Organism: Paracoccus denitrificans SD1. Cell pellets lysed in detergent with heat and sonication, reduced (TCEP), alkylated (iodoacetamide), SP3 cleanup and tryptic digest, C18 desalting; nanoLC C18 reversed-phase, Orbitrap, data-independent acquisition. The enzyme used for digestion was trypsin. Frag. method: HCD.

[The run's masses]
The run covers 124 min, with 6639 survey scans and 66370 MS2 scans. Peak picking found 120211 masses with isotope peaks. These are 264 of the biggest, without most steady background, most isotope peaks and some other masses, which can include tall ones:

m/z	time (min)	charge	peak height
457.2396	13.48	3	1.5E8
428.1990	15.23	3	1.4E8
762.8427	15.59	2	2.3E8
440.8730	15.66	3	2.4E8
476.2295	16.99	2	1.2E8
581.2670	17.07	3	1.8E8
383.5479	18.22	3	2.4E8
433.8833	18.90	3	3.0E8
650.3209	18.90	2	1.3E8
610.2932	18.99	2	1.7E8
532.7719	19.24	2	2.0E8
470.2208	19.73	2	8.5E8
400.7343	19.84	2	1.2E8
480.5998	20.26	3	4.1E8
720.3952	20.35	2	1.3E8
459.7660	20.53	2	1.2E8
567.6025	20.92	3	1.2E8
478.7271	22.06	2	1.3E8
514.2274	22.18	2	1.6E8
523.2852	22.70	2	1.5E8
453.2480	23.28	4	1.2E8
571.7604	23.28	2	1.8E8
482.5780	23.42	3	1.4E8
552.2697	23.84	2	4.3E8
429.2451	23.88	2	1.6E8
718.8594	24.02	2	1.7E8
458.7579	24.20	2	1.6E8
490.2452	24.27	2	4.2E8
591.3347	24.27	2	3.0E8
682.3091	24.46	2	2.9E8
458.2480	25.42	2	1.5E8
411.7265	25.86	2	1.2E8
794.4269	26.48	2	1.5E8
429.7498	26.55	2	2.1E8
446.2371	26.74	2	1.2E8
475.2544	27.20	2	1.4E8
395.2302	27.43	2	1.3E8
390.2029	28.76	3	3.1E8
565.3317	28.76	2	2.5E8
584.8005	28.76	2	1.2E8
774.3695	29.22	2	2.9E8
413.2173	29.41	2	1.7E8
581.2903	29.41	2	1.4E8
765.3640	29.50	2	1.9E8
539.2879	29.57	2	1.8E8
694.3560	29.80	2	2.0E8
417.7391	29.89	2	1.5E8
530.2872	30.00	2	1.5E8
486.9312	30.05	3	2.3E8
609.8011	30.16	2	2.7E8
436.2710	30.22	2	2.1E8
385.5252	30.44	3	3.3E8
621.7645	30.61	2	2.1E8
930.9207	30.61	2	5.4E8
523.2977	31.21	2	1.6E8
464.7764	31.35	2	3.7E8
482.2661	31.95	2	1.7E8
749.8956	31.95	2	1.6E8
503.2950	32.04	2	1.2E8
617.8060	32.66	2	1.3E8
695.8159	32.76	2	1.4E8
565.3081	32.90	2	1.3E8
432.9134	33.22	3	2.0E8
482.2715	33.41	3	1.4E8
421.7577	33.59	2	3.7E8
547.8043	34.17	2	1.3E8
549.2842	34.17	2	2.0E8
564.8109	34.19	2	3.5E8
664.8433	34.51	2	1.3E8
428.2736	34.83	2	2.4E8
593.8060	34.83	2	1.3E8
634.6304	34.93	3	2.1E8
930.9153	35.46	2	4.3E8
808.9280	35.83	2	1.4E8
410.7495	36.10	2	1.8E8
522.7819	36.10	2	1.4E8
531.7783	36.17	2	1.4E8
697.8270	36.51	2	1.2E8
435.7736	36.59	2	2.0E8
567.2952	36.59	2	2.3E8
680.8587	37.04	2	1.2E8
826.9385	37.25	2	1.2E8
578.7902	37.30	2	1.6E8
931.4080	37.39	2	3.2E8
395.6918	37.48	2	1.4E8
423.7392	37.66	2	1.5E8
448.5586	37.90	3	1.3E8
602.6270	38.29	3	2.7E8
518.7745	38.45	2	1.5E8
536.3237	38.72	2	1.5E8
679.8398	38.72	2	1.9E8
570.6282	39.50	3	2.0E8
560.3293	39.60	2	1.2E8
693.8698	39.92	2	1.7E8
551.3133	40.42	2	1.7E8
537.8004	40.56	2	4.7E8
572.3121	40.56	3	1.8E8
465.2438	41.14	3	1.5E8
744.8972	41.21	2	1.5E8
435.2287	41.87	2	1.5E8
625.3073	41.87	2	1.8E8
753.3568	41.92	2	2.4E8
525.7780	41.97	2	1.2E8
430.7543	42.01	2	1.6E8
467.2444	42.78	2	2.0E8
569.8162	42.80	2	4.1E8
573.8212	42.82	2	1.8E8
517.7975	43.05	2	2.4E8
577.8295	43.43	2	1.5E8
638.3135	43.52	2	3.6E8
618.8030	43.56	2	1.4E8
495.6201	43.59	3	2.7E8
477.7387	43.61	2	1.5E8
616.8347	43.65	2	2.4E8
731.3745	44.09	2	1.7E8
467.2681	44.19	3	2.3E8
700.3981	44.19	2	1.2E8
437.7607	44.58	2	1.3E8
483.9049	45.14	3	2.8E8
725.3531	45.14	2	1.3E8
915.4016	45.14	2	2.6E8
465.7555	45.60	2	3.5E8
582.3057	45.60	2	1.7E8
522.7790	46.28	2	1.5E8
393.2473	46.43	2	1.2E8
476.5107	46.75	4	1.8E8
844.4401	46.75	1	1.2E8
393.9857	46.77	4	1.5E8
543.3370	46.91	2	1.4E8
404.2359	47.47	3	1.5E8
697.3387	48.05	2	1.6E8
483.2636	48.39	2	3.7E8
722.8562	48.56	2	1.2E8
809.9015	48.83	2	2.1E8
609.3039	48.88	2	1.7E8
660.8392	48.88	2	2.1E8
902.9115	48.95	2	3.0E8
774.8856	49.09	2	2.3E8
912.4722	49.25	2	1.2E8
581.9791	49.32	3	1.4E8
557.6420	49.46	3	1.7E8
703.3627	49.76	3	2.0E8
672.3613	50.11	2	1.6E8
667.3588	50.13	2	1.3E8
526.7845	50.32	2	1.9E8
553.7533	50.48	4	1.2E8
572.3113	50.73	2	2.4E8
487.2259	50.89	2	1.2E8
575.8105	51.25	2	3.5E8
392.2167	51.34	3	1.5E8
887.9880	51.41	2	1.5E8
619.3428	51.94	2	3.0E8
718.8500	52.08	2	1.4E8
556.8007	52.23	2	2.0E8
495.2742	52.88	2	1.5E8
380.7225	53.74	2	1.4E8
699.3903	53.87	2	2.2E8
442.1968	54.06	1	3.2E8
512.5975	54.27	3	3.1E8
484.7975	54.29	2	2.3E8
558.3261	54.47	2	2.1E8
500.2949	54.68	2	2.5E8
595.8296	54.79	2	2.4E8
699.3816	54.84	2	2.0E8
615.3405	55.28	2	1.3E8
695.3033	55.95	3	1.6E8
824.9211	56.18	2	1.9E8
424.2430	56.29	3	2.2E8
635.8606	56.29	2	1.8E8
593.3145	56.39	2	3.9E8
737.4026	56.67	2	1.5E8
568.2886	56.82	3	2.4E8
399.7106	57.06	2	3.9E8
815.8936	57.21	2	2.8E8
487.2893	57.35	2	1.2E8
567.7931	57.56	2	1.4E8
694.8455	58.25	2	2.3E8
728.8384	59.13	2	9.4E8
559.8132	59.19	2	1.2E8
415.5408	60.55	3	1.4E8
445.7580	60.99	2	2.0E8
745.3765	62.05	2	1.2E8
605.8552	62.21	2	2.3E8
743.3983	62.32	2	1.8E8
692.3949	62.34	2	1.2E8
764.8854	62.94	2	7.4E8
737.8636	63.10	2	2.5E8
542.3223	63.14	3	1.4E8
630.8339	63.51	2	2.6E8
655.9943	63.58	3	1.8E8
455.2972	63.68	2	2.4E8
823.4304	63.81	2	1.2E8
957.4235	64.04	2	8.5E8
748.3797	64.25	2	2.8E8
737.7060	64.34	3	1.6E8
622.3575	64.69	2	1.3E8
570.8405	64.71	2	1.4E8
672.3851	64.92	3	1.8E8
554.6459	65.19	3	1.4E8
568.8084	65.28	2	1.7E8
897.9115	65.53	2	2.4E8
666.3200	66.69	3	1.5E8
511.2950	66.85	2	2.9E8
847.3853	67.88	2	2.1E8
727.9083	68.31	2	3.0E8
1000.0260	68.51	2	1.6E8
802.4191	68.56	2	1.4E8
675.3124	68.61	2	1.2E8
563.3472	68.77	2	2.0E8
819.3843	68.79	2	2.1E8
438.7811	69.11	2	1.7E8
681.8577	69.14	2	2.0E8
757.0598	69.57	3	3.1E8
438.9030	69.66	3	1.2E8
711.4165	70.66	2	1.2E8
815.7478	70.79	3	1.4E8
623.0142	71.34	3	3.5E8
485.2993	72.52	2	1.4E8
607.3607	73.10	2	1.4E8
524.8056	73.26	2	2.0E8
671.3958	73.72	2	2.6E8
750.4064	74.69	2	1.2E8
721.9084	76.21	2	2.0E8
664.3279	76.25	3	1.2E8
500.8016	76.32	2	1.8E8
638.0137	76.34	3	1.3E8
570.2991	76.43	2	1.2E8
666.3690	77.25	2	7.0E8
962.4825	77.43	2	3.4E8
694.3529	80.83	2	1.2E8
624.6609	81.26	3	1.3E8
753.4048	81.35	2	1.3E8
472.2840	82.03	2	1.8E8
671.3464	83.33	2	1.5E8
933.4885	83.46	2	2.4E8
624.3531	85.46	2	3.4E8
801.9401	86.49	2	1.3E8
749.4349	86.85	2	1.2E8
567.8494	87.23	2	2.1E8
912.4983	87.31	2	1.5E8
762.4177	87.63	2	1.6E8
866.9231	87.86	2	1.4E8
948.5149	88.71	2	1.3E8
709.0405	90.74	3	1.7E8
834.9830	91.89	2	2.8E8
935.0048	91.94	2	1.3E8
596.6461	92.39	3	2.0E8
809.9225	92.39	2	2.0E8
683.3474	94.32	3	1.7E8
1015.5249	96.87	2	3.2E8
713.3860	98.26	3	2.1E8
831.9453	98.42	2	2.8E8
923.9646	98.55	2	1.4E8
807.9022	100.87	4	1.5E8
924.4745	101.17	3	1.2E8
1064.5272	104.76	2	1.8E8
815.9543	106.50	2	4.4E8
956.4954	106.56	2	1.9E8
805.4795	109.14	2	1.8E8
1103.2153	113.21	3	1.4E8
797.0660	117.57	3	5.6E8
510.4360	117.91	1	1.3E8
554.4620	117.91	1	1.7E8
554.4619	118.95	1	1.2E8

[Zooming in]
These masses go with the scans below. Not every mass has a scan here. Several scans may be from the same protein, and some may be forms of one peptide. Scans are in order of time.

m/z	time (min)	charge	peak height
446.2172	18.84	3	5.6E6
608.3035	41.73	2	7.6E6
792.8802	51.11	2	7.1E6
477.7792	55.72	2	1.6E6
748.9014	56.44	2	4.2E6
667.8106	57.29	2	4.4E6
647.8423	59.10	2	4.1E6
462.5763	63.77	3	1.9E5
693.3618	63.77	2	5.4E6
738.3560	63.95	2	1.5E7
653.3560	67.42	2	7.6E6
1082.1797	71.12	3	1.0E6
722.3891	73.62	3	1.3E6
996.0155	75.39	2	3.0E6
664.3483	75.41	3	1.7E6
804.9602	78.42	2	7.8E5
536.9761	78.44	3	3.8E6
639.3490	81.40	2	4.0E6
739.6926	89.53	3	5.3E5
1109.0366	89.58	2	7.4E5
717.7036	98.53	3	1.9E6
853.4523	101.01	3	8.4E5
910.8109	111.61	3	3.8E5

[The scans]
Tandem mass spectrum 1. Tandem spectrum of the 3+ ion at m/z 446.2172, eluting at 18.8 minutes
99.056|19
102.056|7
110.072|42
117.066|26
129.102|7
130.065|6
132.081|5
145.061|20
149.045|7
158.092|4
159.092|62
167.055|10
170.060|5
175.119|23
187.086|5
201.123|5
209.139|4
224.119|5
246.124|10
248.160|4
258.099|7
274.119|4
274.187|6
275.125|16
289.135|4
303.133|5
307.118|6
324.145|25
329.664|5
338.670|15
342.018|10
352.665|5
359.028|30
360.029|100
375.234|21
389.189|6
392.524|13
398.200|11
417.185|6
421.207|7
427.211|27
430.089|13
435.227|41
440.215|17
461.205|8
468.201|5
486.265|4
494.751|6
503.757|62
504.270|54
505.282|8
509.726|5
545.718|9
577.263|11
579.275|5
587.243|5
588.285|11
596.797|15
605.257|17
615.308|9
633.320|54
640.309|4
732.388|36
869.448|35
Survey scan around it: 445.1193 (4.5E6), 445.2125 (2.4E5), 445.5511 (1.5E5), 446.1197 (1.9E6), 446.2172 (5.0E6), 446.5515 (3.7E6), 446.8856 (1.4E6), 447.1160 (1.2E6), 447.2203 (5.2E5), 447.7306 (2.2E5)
Interpretation: GSWHHVEETVR
Probability correct: 0.99
Peak identities:
  503.757 y8(2+)
  159.092 imm. W
  633.320 y5
  110.072 imm. H
  435.227 y7(2+)
  732.388 y6
  869.448 y7
  427.211 y10(3+)
  117.066 a2
  324.145 int. WH
  175.119 y1
  375.234 y3
  145.061 b2
  605.257 b5
  440.215 prec-H2O(3+)
  275.125 int. HH
  596.797 y9(2+)
  588.285 y9-NH3(2+)
  577.263 a5
  398.200 y9(3+)
  246.124 int. SW-CO
  615.308 y5-H2O
  461.205 int. WHH
  102.056 imm. E
  274.187 y2
  494.751 y8-H2O(2+)
  417.185 b7(2+)
  201.123 int. TV
  303.133 b5(2+)
  352.665 b6(2+)
  468.201 b4
  587.243 b5-H2O
  274.119 int. SW
  486.265 y4-H2O
  158.092 y1-NH3
  640.309 y10(2+)

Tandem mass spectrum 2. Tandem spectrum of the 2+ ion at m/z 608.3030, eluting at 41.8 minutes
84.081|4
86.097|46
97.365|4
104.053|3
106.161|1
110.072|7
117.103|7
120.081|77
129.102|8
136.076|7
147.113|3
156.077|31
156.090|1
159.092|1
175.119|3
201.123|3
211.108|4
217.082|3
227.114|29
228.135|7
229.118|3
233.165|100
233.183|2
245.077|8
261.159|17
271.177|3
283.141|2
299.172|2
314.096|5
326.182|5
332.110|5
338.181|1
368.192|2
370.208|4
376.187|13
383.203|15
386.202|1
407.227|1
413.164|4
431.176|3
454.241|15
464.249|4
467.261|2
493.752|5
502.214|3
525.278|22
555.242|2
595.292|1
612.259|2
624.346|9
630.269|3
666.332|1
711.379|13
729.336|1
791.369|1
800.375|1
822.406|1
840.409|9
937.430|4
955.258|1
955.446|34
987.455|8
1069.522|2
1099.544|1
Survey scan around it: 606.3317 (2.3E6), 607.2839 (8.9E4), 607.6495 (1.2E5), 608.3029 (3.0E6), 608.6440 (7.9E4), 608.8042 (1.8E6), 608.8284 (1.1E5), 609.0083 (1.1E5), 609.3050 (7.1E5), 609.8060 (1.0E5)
Interpretation: FIDESVAAGVAH
Probability correct: 0.99
Peak identities:
  233.165 a2
  120.081 imm. F
  86.097 imm. L/I
  955.446 y10
  156.077 y1
  227.114 y2
  525.278 y6
  261.159 b2
  383.203 y4
  454.241 y5
  376.187 b3
  711.379 y8
  624.346 y7
  245.077 int. DE
  110.072 imm. H
  332.110 int. DES
  314.096 int. DES-H2O
  326.182 y3
  937.430 y10-H2O
  229.118 int. ID
  201.123 int. ID-CO
  431.176 int. DESV
  217.082 int. ES
  299.172 int. VAAG
  822.406 y9-H2O
Another precursor seems to contribute: VQFSSAMGPYK (2+, m/z 607.80): y1 147.113, b2 228.135, y3 407.227, y4 464.249, y5 595.292, y6 666.332, y9 987.455

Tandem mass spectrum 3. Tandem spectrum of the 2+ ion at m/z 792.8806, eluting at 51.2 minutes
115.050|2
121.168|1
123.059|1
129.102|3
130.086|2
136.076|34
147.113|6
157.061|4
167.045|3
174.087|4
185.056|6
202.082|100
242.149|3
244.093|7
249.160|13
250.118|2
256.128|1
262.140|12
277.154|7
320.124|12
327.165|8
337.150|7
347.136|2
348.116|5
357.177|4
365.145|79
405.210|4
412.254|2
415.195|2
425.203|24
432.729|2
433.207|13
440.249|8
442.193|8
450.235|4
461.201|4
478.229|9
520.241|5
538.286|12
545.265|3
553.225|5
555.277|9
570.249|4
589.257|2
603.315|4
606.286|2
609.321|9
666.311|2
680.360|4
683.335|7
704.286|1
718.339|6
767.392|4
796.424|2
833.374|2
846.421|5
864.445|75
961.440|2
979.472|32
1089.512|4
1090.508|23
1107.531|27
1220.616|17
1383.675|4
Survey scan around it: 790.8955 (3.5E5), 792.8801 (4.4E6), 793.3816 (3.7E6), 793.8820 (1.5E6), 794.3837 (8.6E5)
Interpretation: SNYLQDPSAAIYDK
Probability correct: 0.99
Peak identities:
  202.082 b2
  365.145 b3
  864.445 y8
  136.076 imm. Y
  979.472 y9
  1107.531 y10
  425.203 y3
  1090.508 y10-NH3
  1220.616 y11
  249.160 int. YL-CO
  538.286 y4
  262.140 y2
  478.229 b4
  609.321 y5
  327.165 int. PSAA
  440.249 int. PSAAI
  277.154 int. YL
  337.150 a3
  244.093 int. QD
  683.335 y12-H2O(2+)
  147.113 y1
  185.056 b2-NH3
  520.241 int. YLQD
  348.116 b3-NH3
  450.235 a4
  357.177 int. LQD
  174.087 a2
  461.201 b4-NH3
  1089.512 y10-H2O
  405.210 int. YLQ
  1383.675 y12
  603.315 int. PSAAIY
  767.392 y7
  680.360 y6
  545.265 y10-H2O(2+)
  129.102 y1-H2O
  242.149 int. LQ
  130.086 y1-NH3
  432.729 y8(2+)
  606.286 b5
  347.136 b3-H2O
  589.257 b5-NH3
  256.128 int. PSA
  704.286 b6-NH3

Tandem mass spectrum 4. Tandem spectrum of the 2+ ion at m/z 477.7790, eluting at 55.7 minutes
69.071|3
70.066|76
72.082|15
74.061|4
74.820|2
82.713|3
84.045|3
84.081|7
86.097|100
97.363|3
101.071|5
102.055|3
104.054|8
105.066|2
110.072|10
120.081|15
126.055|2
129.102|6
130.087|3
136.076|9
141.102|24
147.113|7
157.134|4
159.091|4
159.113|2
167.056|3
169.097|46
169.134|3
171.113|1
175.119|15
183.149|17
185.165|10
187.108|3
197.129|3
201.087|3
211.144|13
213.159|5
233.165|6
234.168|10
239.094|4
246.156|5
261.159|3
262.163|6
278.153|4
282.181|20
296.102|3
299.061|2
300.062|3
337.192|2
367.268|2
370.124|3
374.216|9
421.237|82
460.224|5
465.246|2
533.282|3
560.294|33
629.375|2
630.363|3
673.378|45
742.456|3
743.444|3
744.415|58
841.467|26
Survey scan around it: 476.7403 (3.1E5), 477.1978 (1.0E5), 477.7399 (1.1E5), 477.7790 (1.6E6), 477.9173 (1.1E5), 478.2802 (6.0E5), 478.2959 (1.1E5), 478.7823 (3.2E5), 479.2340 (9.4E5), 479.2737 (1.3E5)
Interpretation: IPALWQAR
Probability correct: 0.99
Peak identities:
  86.097 imm. L/I
  421.237 y7(2+)
  70.066 imm. P
  744.415 y6
  169.097 int. PA
  673.378 y5
  560.294 y4
  841.467 y7
  141.102 int. PA-CO
  282.181 b3
  183.149 a2
  175.119 y1
  211.144 b2
  374.216 y3
  101.071 imm. Q
  246.156 y2
  159.091 imm. W
  84.045 imm. Q-NH3
  337.192 y5(2+)

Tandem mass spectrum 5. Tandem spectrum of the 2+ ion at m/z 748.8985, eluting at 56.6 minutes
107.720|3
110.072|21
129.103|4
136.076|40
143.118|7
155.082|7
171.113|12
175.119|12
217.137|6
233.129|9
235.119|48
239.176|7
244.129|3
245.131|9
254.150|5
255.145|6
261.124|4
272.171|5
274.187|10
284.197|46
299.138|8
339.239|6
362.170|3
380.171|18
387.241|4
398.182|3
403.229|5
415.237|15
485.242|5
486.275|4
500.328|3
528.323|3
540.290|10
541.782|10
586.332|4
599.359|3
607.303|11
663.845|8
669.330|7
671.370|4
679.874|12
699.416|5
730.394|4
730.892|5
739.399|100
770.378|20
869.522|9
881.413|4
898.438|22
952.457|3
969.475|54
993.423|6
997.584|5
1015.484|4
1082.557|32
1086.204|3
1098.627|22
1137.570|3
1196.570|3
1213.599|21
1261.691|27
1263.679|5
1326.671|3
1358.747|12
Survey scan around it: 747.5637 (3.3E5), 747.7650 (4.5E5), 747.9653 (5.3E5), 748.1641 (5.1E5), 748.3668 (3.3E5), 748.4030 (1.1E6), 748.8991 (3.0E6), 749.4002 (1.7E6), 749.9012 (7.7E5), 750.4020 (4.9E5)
Interpretation: GLLMLAQTEHEVR
Probability correct: 0.99
Peak identities:
  969.475 y8
  284.197 b3
  1082.557 y9
  898.438 y7
  1213.599 y10
  110.072 imm. H
  770.378 y6
  415.237 b4
  171.113 b2
  175.119 y1
  607.303 y10(2+)
  540.290 y4
  541.782 y9(2+)
  274.187 y2
  245.131 int. LM
  663.845 y11(2+)
  143.118 a2
  669.330 y5
  217.137 int. LM-CO
  485.242 y8(2+)
  403.229 y3
  387.241 a4
  881.413 y7-NH3
  952.457 y8-NH3
  528.323 b5
  1196.570 y10-NH3
  1326.671 y11
  500.328 a5
  599.359 b6
Another precursor seems to contribute: HPYTQGLLNSLPR (2+, m/z 748.40): b2 235.119, y2 272.171, b3 398.182, y5 586.332, y6 699.416, y8 869.522, y9 997.584, y10 1098.627, y11 1261.691, y12 1358.747

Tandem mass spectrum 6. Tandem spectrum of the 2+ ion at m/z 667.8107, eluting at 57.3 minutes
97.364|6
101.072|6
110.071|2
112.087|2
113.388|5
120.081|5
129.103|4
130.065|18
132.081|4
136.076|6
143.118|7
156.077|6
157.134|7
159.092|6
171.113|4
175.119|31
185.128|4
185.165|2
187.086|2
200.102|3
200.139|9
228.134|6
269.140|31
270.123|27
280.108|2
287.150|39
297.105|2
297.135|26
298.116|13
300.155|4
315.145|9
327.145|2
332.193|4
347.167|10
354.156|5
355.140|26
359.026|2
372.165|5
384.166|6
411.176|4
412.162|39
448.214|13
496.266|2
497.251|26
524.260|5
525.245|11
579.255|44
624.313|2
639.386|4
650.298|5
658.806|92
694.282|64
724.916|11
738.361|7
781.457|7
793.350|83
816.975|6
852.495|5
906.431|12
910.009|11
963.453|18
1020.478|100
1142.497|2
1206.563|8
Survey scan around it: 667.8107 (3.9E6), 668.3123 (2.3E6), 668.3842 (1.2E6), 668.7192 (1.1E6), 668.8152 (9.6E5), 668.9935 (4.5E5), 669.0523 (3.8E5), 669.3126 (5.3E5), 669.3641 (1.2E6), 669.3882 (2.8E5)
Interpretation: QWGGIVDMTGDR
Probability correct: 0.99
Peak identities:
  1020.478 y10
  658.806 prec-H2O(2+)
  793.350 y7
  694.282 y6
  579.255 y5
  287.150 a2
  412.162 b4-NH3
  175.119 y1
  297.135 b2-H2O
  355.140 b3-NH3
  963.453 y9
  298.116 b2-NH3
  448.214 y4
  906.431 y8
  525.245 b5-NH3
  347.167 y3
  315.145 b2
  1206.563 y11
  738.361 b7-H2O
  143.118 int. GI-CO
  228.134 int. GGI
  159.092 imm. W
  101.072 a1
  524.260 b5-H2O
  354.156 b3-H2O
  372.165 b3
  411.176 b4-H2O
  171.113 int. GI
  624.313 b6-NH3
  1142.497 b11-H2O
  112.087 imm. R-NH3

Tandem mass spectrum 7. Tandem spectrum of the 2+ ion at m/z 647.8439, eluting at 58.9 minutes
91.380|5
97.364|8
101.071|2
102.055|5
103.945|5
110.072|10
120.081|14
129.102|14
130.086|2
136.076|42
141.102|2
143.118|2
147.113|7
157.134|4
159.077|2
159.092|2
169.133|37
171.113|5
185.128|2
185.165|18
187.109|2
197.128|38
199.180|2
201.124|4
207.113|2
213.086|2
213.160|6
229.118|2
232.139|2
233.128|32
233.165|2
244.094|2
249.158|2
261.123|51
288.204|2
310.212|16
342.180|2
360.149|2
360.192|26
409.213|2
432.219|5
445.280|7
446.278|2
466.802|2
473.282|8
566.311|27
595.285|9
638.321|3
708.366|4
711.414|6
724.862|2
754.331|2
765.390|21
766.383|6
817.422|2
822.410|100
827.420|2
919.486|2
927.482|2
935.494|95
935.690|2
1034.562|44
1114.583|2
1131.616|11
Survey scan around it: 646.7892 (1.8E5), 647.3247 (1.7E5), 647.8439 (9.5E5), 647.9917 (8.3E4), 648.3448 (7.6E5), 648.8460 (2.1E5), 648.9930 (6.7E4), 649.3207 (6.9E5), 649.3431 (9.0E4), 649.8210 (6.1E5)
Interpretation: YPVLGGLYQER
Probability correct: 0.99
Peak identities:
  822.410 y7
  935.494 y8
  261.123 b2
  1034.562 y9
  136.076 imm. Y
  197.128 int. PV
  169.133 int. PV-CO
  233.128 a2
  566.311 y10(2+)
  360.192 b3
  765.390 y6
  185.165 int. VL-CO
  310.212 int. PVL
  1131.616 y10
  595.285 y4
  213.160 int. VL
  171.113 int. LG
  102.055 imm. E
  432.219 y3
  708.366 y5
  101.071 imm. Q
  143.118 int. LG-CO
  1114.583 y10-NH3
  342.180 b3-H2O

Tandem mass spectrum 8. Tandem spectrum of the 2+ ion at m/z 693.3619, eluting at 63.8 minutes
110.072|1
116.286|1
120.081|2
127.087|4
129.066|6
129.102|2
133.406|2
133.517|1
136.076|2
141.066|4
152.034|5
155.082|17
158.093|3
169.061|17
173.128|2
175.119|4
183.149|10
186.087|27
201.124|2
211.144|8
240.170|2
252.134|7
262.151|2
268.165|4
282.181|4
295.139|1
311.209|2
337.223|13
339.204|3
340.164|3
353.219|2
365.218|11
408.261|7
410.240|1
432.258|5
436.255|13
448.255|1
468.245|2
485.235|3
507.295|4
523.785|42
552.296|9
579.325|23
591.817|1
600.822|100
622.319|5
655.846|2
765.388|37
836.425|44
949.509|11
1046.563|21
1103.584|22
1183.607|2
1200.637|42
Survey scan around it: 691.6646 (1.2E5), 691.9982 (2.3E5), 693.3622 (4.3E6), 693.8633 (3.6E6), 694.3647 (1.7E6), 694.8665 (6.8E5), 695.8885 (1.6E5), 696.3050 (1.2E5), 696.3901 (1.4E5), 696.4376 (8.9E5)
Interpretation: GQPGPLAADFGLSR
Probability correct: 0.99
Peak identities:
  600.822 y12(2+)
  836.425 y8
  523.785 y10(2+)
  1200.637 y12
  765.388 y7
  186.087 b2
  579.325 y5
  1103.584 y11
  1046.563 y10
  155.082 int. PG
  169.061 b2-NH3
  436.255 int. PGPLA
  365.218 int. PGPL
  949.509 y9
  183.149 int. PL-CO
  552.296 y11(2+)
  211.144 int. PL
  252.134 int. PGP
  432.258 y4
  507.295 int. PGPLAA
  175.119 y1
  127.087 int. PG-CO
  268.165 int. GPL
  282.181 int. PLA
  339.204 int. GPLA
  158.093 a2
  340.164 b4
  262.151 y2
  173.128 int. LS-CO
  1183.607 y12-NH3
  353.219 int. PLAA
  120.081 imm. F
  201.124 int. LS
  655.846 y13-H2O(2+)
  468.245 int. PLAAD
  591.817 y12-H2O(2+)

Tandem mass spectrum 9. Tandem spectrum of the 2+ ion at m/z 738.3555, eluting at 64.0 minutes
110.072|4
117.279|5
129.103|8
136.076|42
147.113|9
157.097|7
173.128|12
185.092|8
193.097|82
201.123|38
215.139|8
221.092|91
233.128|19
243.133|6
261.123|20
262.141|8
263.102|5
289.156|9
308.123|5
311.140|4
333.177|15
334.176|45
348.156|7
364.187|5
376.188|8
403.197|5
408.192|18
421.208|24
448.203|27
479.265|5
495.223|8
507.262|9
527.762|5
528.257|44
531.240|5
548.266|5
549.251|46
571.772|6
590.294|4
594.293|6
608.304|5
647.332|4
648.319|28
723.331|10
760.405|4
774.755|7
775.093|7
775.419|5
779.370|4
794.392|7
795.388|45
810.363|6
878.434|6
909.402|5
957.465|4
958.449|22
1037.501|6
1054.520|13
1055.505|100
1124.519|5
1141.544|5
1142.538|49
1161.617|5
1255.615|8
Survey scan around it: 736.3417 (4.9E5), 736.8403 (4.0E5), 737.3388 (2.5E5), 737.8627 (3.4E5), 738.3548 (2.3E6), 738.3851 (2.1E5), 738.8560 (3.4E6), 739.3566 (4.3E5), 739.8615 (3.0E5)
Interpretation: not identified
Several fragments fit a peptide of similar m/z: GYLSPYFVTNADK (2+, m/z 737.86): y1 147.113, b2 221.092, y2 262.141, y3 333.177, b3 334.176, b4 421.208, y5 548.266, y6 647.332, y8 957.465, y9 1054.520

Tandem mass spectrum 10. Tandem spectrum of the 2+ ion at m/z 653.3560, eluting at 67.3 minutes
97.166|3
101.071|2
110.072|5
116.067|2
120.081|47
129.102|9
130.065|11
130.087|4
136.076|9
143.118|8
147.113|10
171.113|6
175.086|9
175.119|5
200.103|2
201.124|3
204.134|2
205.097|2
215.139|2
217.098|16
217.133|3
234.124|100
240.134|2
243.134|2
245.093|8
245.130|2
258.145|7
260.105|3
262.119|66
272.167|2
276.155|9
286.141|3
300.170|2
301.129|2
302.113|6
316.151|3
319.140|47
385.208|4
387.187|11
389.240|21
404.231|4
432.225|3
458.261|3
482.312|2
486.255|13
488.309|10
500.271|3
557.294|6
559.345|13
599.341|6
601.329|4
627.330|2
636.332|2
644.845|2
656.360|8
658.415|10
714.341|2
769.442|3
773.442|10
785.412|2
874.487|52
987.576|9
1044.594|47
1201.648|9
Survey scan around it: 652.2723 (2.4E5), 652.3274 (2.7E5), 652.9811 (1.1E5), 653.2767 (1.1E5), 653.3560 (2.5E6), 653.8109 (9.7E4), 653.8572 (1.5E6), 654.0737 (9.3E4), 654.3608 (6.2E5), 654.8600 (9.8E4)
Interpretation: NFGITDVAVIEK
Probability correct: 0.99
Peak identities:
  234.124 a2
  262.119 b2
  874.487 y8
  319.140 b3
  1044.594 y10
  120.081 imm. F
  389.240 y3
  559.345 y5
  387.187 int. GITD
  658.415 y6
  773.442 y7
  488.309 y4
  147.113 y1
  987.576 y9
  129.102 y1-H2O
  276.155 y2
  245.093 b2-NH3
  143.118 int. GI-CO
  258.145 y2-H2O
  302.113 b3-NH3
  171.113 int. GI
  385.208 int. DVAV
  404.231 a4
  130.087 y1-NH3
  432.225 b4
  316.151 int. TDV
  286.141 int. DVA
  301.129 b3-H2O
  215.139 int. IT
  644.845 prec-NH3(2+)
  205.097 int. FG
  243.134 int. IE

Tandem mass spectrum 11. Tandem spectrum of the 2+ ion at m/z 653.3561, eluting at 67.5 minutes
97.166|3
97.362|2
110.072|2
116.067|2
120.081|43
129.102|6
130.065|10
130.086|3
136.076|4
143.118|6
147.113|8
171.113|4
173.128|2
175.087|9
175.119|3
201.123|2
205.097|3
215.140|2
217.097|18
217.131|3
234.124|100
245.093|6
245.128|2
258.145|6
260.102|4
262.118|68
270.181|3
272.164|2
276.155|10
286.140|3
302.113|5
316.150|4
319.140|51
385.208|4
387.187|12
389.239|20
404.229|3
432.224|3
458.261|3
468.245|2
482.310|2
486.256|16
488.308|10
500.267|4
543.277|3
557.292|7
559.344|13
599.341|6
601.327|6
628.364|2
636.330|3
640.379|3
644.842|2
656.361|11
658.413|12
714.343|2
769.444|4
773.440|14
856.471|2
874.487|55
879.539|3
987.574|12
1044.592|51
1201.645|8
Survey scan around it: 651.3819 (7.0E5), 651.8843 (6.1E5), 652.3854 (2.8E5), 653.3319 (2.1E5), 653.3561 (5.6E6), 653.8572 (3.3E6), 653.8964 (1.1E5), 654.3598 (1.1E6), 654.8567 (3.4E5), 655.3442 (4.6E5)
Same precursor as scan 10 and at about the same time. Shared peaks include that scan's y3, y4, y5, y6, y7, y8, y9 and y10.
Interpretation: NFGITDVAVIEK
Probability correct: 0.99
Peak identities:
  234.124 a2
  262.118 b2
  874.487 y8
  1044.592 y10
  319.140 b3
  120.081 imm. F
  389.239 y3
  773.440 y7
  559.344 y5
  987.574 y9
  387.187 int. GITD
  658.413 y6
  488.308 y4
  276.155 y2
  147.113 y1
  245.093 b2-NH3
  129.102 y1-H2O
  258.145 y2-H2O
  143.118 int. GI-CO
  302.113 b3-NH3
  385.208 int. DVAV
  316.150 int. TDV
  171.113 int. GI
  270.181 int. VAV
  404.229 a4
  205.097 int. FG
  130.086 y1-NH3
  432.224 b4
  286.140 int. DVA
  644.842 prec-NH3(2+)
  215.140 int. IT
  856.471 y8-H2O

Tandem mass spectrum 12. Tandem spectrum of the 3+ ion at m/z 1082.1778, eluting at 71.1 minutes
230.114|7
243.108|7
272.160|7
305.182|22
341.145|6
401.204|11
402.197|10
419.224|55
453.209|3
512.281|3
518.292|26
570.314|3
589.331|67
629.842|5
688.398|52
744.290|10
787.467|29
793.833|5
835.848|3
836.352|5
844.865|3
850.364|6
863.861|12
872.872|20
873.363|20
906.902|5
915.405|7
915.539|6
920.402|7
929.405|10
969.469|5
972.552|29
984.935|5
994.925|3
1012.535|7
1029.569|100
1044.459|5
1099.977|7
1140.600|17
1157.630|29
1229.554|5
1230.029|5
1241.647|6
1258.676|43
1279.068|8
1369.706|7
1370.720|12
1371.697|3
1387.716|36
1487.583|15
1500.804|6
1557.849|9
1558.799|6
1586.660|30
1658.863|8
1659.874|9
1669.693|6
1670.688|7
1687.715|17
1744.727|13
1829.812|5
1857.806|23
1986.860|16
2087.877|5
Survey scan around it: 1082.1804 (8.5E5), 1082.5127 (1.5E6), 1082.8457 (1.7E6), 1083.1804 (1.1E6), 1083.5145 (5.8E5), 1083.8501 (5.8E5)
Interpretation: ACS[-18.0106]AM[+15.9949]GMHIIQNCEVTGIETQGGQVVAVNTGK
Probability correct: 0.20
Other contenders: ACS[-18.0106]AMGM[+15.9949]HIIQNCEVTGIETQGGQVVAVNTGK (0.10); none of these (0.70)
These differ only in where the modification sits.
Peak identities (top candidate):
  1029.569 y11
  589.331 y6
  419.224 y4
  688.398 y7
  1258.676 y13
  1387.716 y14
  1586.660 b15
  787.467 y8
  972.552 y10
  1157.630 y12
  518.292 y5
  1857.806 b18
  305.182 y3
  872.872 b17(2+)
  1687.715 b16
  1140.600 y12-NH3
  1986.860 b19
  1487.583 b14
  1744.727 b17
  863.861 b17-H2O(2+)
  401.204 int. TGIE
  929.405 b18(2+)
  744.290 b14(2+)
  402.197 y4-NH3
  1659.874 y17 isotope
  1279.068 b25(2+)
  1658.863 y17
  243.108 int. QN
  1099.977 b21-NH3(2+)
  1670.688 b16-NH3
  1369.706 y14-H2O
  1012.535 y11-NH3
  230.114 int. TQ
  920.402 b18-H2O(2+)
  272.160 int. TGI
  1241.647 y13-NH3
  1669.693 b16-H2O
  1500.804 y15
  915.539 y9
  836.352 b9-CH4SO
  1829.812 a18
  1044.459 b20(2+)
  793.833 b15(2+)
  2087.877 b20
  629.842 y13(2+)
  984.935 b19-H2O(2+)
  835.848 b16-NH3(2+)
  570.314 y12-H2O(2+)

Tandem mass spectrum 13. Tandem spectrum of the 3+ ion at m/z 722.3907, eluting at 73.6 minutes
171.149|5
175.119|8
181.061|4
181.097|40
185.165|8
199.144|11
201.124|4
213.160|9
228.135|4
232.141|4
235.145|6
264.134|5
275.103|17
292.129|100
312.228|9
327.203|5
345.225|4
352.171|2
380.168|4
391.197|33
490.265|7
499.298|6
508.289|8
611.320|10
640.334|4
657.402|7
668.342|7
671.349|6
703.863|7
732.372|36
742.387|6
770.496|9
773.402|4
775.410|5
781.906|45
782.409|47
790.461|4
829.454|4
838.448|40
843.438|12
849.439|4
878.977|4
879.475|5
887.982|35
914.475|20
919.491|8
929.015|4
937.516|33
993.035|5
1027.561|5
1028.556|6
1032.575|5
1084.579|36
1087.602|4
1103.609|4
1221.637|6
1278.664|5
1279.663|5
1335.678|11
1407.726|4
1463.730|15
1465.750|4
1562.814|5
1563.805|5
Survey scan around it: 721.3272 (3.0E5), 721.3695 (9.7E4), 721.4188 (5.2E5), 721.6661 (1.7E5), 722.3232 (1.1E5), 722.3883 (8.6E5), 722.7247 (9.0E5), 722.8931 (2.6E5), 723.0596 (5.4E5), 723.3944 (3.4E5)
Interpretation: YQVVIVGAGGHGLATAYYLGR
Probability correct: 0.99
Peak identities:
  292.129 b2
  782.409 y16(2+) isotope
  781.906 y16(2+)
  838.448 y17(2+)
  732.372 y15(2+)
  1084.579 y10
  887.982 y18(2+)
  391.197 b3
  937.516 y19(2+)
  914.475 y8
  275.103 b2-NH3
  1463.730 y15
  843.438 y7
  1335.678 y13
  199.144 int. VV
  611.320 y11(2+)
  312.228 int. VVI
  213.160 int. VI
  508.289 y4
  185.165 int. VI-CO
  175.119 y1
  668.342 y13(2+)
  703.863 y14(2+)
  490.265 b4
  742.387 y6
  671.349 y5
  1221.637 y11
  879.475 y18-NH3(2+)
  171.149 int. VV-CO
  1279.663 y12 isotope
  1563.805 y16 isotope
  327.203 int. QVV
  1278.664 y12
  1027.561 y9
  993.035 y20-NH3(2+)
  1562.814 y16
  264.134 a2
  345.225 y3
  878.977 y18-H2O(2+)
  228.135 int. QV
  232.141 y2

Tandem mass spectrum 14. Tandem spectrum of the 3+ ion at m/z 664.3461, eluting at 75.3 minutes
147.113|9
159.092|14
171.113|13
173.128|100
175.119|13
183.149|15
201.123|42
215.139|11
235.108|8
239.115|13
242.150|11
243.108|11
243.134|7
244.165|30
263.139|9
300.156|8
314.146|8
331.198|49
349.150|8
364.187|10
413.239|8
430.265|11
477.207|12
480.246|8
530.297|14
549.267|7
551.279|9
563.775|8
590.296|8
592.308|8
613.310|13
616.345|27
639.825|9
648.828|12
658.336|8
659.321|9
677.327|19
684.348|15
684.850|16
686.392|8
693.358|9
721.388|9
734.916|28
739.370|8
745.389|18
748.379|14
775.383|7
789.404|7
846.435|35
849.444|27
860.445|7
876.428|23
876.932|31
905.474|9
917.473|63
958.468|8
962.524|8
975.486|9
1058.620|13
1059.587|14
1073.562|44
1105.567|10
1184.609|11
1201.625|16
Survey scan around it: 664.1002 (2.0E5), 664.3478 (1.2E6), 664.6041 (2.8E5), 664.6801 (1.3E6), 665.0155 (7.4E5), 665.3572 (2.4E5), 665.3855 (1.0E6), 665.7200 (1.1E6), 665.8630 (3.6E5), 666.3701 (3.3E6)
Interpretation: TVYANQLQGVATEWVSPK
Probability correct: 0.99
Peak identities:
  173.128 a2
  917.473 y8
  331.198 y3
  1073.562 y10
  201.123 b2
  846.435 y7
  244.165 y2
  616.345 y5
  677.327 b6
  745.389 y6
  1201.625 y11
  159.092 imm. W
  171.113 int. VA
  477.207 int. YANQ
  242.150 int. QL
  430.265 y4
  243.108 int. NQ
  364.187 b3
  659.321 b6-H2O
  147.113 y1
  975.486 b9
  263.139 int. VY
  658.336 prec-H2O(3+)
  958.468 b9-NH3
  314.146 int. ANQ
  235.108 int. YA
  413.239 y4-NH3
  592.308 y11-H2O(2+)
  349.150 int. YAN
  549.267 b5

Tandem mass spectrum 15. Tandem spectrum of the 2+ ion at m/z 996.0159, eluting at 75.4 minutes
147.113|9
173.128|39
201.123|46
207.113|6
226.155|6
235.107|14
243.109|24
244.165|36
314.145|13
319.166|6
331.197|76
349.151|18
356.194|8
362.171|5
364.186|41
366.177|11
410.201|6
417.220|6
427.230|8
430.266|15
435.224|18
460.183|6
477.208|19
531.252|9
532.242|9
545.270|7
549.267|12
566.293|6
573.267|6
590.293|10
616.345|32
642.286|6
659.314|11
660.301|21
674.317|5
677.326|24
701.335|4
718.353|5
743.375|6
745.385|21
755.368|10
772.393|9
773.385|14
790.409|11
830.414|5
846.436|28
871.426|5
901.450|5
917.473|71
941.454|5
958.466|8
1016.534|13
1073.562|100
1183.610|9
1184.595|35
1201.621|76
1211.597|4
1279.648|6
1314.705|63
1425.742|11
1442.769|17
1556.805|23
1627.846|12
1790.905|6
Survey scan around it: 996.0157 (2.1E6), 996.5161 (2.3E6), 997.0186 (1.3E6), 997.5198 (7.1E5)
The same neutral mass as scan 14, at another charge and at about the same time. Recurring here: scan 14's y3, y4, y5, y6, y7, y8, y10 and y11.
Interpretation: TVYANQLQGVATEWVSPK
Probability correct: 0.99
Peak identities:
  1073.562 y10
  331.197 y3
  1201.621 y11
  917.473 y8
  1314.705 y12
  201.123 b2
  364.186 b3
  173.128 a2
  244.165 y2
  1184.595 y11-NH3
  616.345 y5
  846.436 y7
  243.109 int. NQ
  677.326 b6
  1556.805 y14
  745.385 y6
  660.301 b6-NH3
  477.208 int. YANQ
  435.224 b4
  349.151 int. YAN
  1442.769 y13
  430.266 y4
  773.385 b7-NH3
  235.107 int. YA
  314.145 int. ANQ
  1016.534 y9
  1627.846 y15
  549.267 b5
  1425.742 y13-NH3
  659.314 b6-H2O
  790.409 b7
  1183.610 y11-H2O
  531.252 b5-H2O
  772.393 b7-H2O
  147.113 y1
  532.242 b5-NH3
  427.230 int. ANQL
  356.194 int. NQL
  958.466 b9-NH3
  1790.905 y16
  226.155 y2-H2O
  207.113 int. YA-CO
  901.450 b8-NH3

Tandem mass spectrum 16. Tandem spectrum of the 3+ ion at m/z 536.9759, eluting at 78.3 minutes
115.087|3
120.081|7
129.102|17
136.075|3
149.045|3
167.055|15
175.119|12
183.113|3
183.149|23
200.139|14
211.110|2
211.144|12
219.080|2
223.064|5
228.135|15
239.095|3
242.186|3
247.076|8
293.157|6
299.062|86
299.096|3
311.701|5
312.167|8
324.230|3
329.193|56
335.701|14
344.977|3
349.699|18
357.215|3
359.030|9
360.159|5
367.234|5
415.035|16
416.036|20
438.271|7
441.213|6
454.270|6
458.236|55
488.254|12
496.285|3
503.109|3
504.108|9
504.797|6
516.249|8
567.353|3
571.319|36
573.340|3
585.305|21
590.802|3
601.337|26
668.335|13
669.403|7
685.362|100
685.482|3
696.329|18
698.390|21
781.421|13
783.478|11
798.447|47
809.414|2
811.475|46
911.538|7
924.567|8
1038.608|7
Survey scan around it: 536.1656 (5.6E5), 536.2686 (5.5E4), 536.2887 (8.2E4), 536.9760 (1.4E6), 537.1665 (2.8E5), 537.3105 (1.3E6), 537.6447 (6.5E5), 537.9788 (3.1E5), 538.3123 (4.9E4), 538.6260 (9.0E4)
Interpretation: IKDMLPIINIEGPR
Probability correct: 0.99
Peak identities:
  685.362 y6
  329.193 y3
  458.236 y4
  798.447 y7
  811.475 b7
  571.319 y5
  601.337 b5
  183.149 int. LP-CO
  698.390 b6
  349.699 b6(2+)
  228.135 int. IN
  200.139 int. IN-CO
  781.421 y7-NH3
  668.335 y6-NH3
  211.144 int. LP
  488.254 b4
  175.119 y1
  783.478 a7
  312.167 y3-NH3
  247.076 int. DM
  924.567 b8
  911.538 y8
  1038.608 b9
  438.271 int. PIIN
  441.213 y4-NH3
  454.270 b8-NH3(2+)
  504.797 y9(2+)
  360.159 int. DML
  496.285 y9-NH3(2+)
  357.215 b3
  573.340 a5
  324.230 int. LPI
  242.186 b2
  219.080 int. DM-CO

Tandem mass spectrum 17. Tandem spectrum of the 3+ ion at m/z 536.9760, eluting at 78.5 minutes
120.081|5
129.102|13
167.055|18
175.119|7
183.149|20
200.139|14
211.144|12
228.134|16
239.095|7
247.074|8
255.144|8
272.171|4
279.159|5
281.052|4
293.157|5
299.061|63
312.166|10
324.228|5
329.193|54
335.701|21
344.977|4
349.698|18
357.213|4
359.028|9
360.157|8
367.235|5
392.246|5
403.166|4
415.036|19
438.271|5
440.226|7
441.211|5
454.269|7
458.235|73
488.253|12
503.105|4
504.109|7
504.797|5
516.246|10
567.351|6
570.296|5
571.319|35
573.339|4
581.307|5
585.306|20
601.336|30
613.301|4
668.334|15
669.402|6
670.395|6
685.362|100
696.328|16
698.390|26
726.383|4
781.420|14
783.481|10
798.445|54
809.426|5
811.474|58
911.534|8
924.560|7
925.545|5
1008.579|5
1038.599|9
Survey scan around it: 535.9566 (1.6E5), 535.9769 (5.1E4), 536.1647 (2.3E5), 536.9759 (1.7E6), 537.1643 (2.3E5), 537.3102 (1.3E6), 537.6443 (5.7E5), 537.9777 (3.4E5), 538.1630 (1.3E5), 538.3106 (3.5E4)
Same precursor as scan 16 and at about the same time. Recurring here: that scan's y1, y3, y4, y5, y6, y7, y8 and y9(2+).
Interpretation: IKDMLPIINIEGPR
Probability correct: 0.99
Peak identities:
  685.362 y6
  458.235 y4
  811.474 b7
  798.445 y7
  329.193 y3
  571.319 y5
  601.336 b5
  698.390 b6
  183.149 int. LP-CO
  349.698 b6(2+)
  228.134 int. IN
  668.334 y6-NH3
  781.420 y7-NH3
  200.139 int. IN-CO
  211.144 int. LP
  488.253 b4
  783.481 a7
  312.166 y3-NH3
  1038.599 b9
  247.074 int. DM
  255.144 y2-NH3
  360.157 int. DML
  911.534 y8
  924.560 b8
  454.269 b8-NH3(2+)
  440.226 y4-H2O
  175.119 y1
  670.395 a6
  438.271 int. PIIN
  324.228 int. LPI
  1008.579 y9
  441.211 y4-NH3
  504.797 y9(2+)
  272.171 y2
  573.339 a5
  357.213 b3

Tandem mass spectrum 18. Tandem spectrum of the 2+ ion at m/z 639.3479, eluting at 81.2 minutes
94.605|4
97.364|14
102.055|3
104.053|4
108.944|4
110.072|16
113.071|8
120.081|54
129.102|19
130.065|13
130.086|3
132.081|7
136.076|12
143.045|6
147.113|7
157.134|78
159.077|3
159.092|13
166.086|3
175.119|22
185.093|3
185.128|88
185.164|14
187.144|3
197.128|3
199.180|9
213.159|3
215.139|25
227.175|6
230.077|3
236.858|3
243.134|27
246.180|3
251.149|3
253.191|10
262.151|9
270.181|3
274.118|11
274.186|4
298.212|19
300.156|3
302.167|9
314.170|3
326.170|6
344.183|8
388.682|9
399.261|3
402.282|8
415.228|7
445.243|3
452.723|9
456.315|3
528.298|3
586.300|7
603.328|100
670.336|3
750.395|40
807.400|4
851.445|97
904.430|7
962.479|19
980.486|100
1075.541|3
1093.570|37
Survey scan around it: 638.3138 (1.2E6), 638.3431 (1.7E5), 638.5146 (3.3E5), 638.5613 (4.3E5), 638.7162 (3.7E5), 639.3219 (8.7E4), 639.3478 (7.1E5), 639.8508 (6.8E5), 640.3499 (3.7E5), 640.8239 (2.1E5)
Interpretation: ALIETFPMLSR
Probability correct: 0.99
Peak identities:
  980.486 y8
  603.328 y5
  851.445 y7
  185.128 b2
  157.134 a2
  120.081 imm. F
  750.395 y6
  1093.570 y9
  243.134 int. IE
  215.139 int. IE-CO
  175.119 y1
  298.212 b3
  962.479 y8-H2O
  302.167 y5(2+)
  262.151 y2
  199.180 int. LI-CO
  344.183 int. IET
  586.300 y5-NH3
  227.175 int. LI
  326.170 int. IET-H2O
  104.053 imm. M
  102.055 imm. E
  528.298 b5

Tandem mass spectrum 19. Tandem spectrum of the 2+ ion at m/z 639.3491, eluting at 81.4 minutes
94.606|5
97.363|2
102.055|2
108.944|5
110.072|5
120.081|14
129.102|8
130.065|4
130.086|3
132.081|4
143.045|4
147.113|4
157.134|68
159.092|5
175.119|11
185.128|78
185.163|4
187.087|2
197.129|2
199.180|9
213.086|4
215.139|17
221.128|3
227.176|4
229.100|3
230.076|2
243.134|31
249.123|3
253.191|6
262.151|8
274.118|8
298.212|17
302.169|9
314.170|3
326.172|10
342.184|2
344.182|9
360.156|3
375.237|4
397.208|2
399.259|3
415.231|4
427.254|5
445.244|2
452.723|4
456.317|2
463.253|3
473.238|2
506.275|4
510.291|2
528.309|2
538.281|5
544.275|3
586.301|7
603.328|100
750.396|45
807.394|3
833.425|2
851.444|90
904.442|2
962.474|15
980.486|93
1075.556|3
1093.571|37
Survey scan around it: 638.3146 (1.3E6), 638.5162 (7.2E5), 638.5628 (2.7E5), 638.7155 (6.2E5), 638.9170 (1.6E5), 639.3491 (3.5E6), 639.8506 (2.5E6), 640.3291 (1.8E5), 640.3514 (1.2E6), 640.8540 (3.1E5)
The same precursor as scan 18 and at about the same time. Shared peaks include scan 18's y1, y2, y5, y5(2+), y6, y7, y8 and y9.
Interpretation: ALIETFPMLSR
Probability correct: 0.99
Peak identities:
  603.328 y5
  980.486 y8
  851.444 y7
  185.128 b2
  157.134 a2
  750.396 y6
  1093.571 y9
  243.134 int. IE
  298.212 b3
  215.139 int. IE-CO
  962.474 y8-H2O
  120.081 imm. F
  175.119 y1
  326.172 int. IET-H2O
  199.180 int. LI-CO
  344.182 int. IET
  302.169 y5(2+)
  262.151 y2
  586.301 y5-NH3
  427.254 b4
  538.281 y9-H2O(2+)
  227.176 int. LI
  506.275 y4
  375.237 y3
  229.100 int. PM
  221.128 int. TF-CO
  249.123 int. TF
  399.259 a4
  1075.556 y9-H2O
  510.291 b5-H2O
  102.055 imm. E
  342.184 int. PML

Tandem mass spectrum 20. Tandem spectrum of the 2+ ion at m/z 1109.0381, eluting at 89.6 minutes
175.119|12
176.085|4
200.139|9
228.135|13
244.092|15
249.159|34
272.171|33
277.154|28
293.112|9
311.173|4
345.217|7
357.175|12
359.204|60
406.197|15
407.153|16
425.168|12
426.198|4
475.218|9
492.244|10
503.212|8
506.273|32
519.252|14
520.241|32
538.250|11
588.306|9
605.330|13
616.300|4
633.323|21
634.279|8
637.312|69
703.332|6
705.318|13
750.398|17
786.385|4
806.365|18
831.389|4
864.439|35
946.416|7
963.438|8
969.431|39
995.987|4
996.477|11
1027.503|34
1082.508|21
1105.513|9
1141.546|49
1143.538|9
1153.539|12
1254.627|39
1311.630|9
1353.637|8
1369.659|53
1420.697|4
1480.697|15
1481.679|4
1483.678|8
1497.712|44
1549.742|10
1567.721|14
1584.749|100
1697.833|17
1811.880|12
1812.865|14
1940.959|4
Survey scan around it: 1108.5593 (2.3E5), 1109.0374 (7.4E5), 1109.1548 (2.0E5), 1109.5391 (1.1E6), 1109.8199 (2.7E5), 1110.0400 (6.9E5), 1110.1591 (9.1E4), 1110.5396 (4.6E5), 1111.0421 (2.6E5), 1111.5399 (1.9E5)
Interpretation: LYENLSQDLNYNIMFSPR
Probability correct: 0.99
Peak identities:
  1584.749 y13
  637.312 y5
  359.204 y3
  1369.659 y11
  1141.546 y9
  1497.712 y12
  1254.627 y10
  864.439 y7
  1027.503 y8
  249.159 a2
  272.171 y2
  506.273 y4
  520.241 b4
  277.154 b2
  633.323 b5
  750.398 y6
  1697.833 y14
  407.153 int. YEN
  406.197 b3
  244.092 int. EN
  1480.697 y12-NH3
  1567.721 y13-NH3
  228.135 int. NL
  605.330 a5
  357.175 int. ENL
  175.119 y1
  1811.880 y15
  492.244 a4
  293.112 int. YE
  200.139 int. NL-CO
  963.438 b8
  503.212 b4-NH3
  1353.637 b11
  946.416 b8-NH3
  703.332 b6-NH3
  831.389 b7-NH3
  616.300 b5-NH3

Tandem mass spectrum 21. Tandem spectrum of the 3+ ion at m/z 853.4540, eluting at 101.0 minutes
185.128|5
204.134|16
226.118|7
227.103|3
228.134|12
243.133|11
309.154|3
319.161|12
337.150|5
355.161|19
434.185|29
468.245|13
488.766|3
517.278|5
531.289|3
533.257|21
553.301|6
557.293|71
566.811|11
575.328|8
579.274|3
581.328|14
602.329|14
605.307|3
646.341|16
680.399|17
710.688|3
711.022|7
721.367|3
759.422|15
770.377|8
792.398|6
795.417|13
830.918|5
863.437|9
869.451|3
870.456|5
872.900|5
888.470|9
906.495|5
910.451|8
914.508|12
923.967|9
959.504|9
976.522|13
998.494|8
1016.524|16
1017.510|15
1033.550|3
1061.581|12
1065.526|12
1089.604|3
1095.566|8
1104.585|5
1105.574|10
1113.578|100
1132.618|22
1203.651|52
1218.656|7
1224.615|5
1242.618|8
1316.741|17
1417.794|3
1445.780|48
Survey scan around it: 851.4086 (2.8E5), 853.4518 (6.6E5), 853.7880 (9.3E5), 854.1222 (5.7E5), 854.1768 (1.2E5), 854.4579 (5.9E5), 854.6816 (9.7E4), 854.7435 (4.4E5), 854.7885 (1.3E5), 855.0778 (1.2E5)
Interpretation: unknown

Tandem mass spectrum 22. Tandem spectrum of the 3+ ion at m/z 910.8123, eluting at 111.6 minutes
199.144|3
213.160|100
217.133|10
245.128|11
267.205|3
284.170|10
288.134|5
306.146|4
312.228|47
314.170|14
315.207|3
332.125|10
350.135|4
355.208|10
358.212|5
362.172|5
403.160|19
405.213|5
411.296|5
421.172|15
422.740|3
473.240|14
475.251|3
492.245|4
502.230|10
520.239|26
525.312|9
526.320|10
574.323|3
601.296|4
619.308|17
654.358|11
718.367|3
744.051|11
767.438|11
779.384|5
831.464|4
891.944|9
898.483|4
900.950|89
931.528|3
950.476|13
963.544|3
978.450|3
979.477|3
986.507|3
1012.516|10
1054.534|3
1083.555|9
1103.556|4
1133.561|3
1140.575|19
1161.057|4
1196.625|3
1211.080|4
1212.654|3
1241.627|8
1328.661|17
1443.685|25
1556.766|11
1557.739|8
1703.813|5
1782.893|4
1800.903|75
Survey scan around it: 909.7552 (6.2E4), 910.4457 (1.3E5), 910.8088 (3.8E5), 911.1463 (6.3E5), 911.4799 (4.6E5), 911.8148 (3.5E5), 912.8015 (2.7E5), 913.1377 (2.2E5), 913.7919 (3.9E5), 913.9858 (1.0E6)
Interpretation: VLVVDFSAVPFLDSTGANMIEGLAHK
Probability correct: 0.99
Peak identities:
  213.160 b2
  900.950 y17(2+)
  1800.903 y17
  312.228 b3
  1443.685 y14
  1140.575 y11
  1328.661 y13
  421.172 int. DFSA
  314.170 int. VVD
  473.240 int. PFLD
  950.476 y18(2+)
  245.128 int. PF
  767.438 y7
  1556.766 y15
  654.358 y6
  332.125 int. DFS-H2O
  284.170 y2
  355.208 y3
  1012.516 y9
  526.320 b5
  217.133 int. PF-CO
  891.944 y17-H2O(2+)
  525.312 y5
  1083.555 y10
  1241.627 y12
  358.212 int. PFL
  288.134 int. FSA-H2O
  362.172 int. VDF
  411.296 b4
  405.213 int. FSAV
  1703.813 y16
  306.146 int. FSA
  350.135 int. DFS
  898.483 y8
  1782.893 y17-H2O
  831.464 b8
  199.144 int. VV

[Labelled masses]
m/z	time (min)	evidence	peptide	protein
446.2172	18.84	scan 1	GSWHHVEETVR	Sarcosine oxidase subunit beta (A1AZD0)
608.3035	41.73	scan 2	FIDESVAAGVAH	Sarcosine oxidase subunit beta (A1AZD0)
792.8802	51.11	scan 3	SNYLQDPSAAIYDK	Sarcosine oxidase subunit beta (A1AZD0)
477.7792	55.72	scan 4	IPALWQAR	Sulphate transporter (A1B5A5)
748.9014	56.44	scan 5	GLLMLAQTEHEVR	Sarcosine oxidase subunit beta (A1AZD0)
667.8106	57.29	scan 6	QWGGIVDMTGDR	Sarcosine oxidase subunit beta (A1AZD0)
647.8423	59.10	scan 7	YPVLGGLYQER	Sarcosine oxidase subunit beta (A1AZD0)
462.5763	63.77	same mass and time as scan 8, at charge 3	GQPGPLAADFGLSR	Sarcosine oxidase subunit beta (A1AZD0)
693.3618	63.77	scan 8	GQPGPLAADFGLSR	Sarcosine oxidase subunit beta (A1AZD0)
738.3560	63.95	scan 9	no label	-
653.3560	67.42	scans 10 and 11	NFGITDVAVIEK	Sarcosine oxidase subunit beta (A1AZD0)
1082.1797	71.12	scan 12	ACS[-18.0106]AM[+15.9949]GMHIIQNCEVTGIETQGGQVVAVNTGK (only a guess)	Sarcosine oxidase subunit beta (A1AZD0), if the peptide is right
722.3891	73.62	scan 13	YQVVIVGAGGHGLATAYYLGR	Sarcosine oxidase subunit beta (A1AZD0)
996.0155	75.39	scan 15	TVYANQLQGVATEWVSPK	Sarcosine oxidase subunit beta (A1AZD0)
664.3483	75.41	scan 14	TVYANQLQGVATEWVSPK	Sarcosine oxidase subunit beta (A1AZD0)
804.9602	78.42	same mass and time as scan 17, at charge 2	IKDMLPIINIEGPR	Sarcosine oxidase subunit beta (A1AZD0)
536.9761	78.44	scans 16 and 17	IKDMLPIINIEGPR	Sarcosine oxidase subunit beta (A1AZD0)
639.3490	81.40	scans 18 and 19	ALIETFPMLSR	Sarcosine oxidase subunit beta (A1AZD0)
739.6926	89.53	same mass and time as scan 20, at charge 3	LYENLSQDLNYNIMFSPR	Sarcosine oxidase subunit beta (A1AZD0)
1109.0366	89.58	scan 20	LYENLSQDLNYNIMFSPR	Sarcosine oxidase subunit beta (A1AZD0)
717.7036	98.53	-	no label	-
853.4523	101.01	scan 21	no label	-
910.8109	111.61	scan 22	VLVVDFSAVPFLDSTGANMIEGLAHK	Sulphate transporter (A1B5A5)

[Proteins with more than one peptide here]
- Scans 1, 2, 3, 5, 6, 7, 8, 10, 11, 13, 14, 15, 16, 17, 18, 19 and 20: 13 peptides of Sarcosine oxidase subunit beta (Pden_0512, A1AZD0). These scans cover residues 41-73, 90-103, 107-137, 142-159, 161-185, 315-336, 342-353, 393-406 and 412-423 of its 423 residues. Scan 12 may belong here too.
- Scans 4 and 22: 2 peptides of Sulphate transporter (Pden_2612, A1B5A5). These scans cover residues 174-181 and 483-508 of its 555 residues.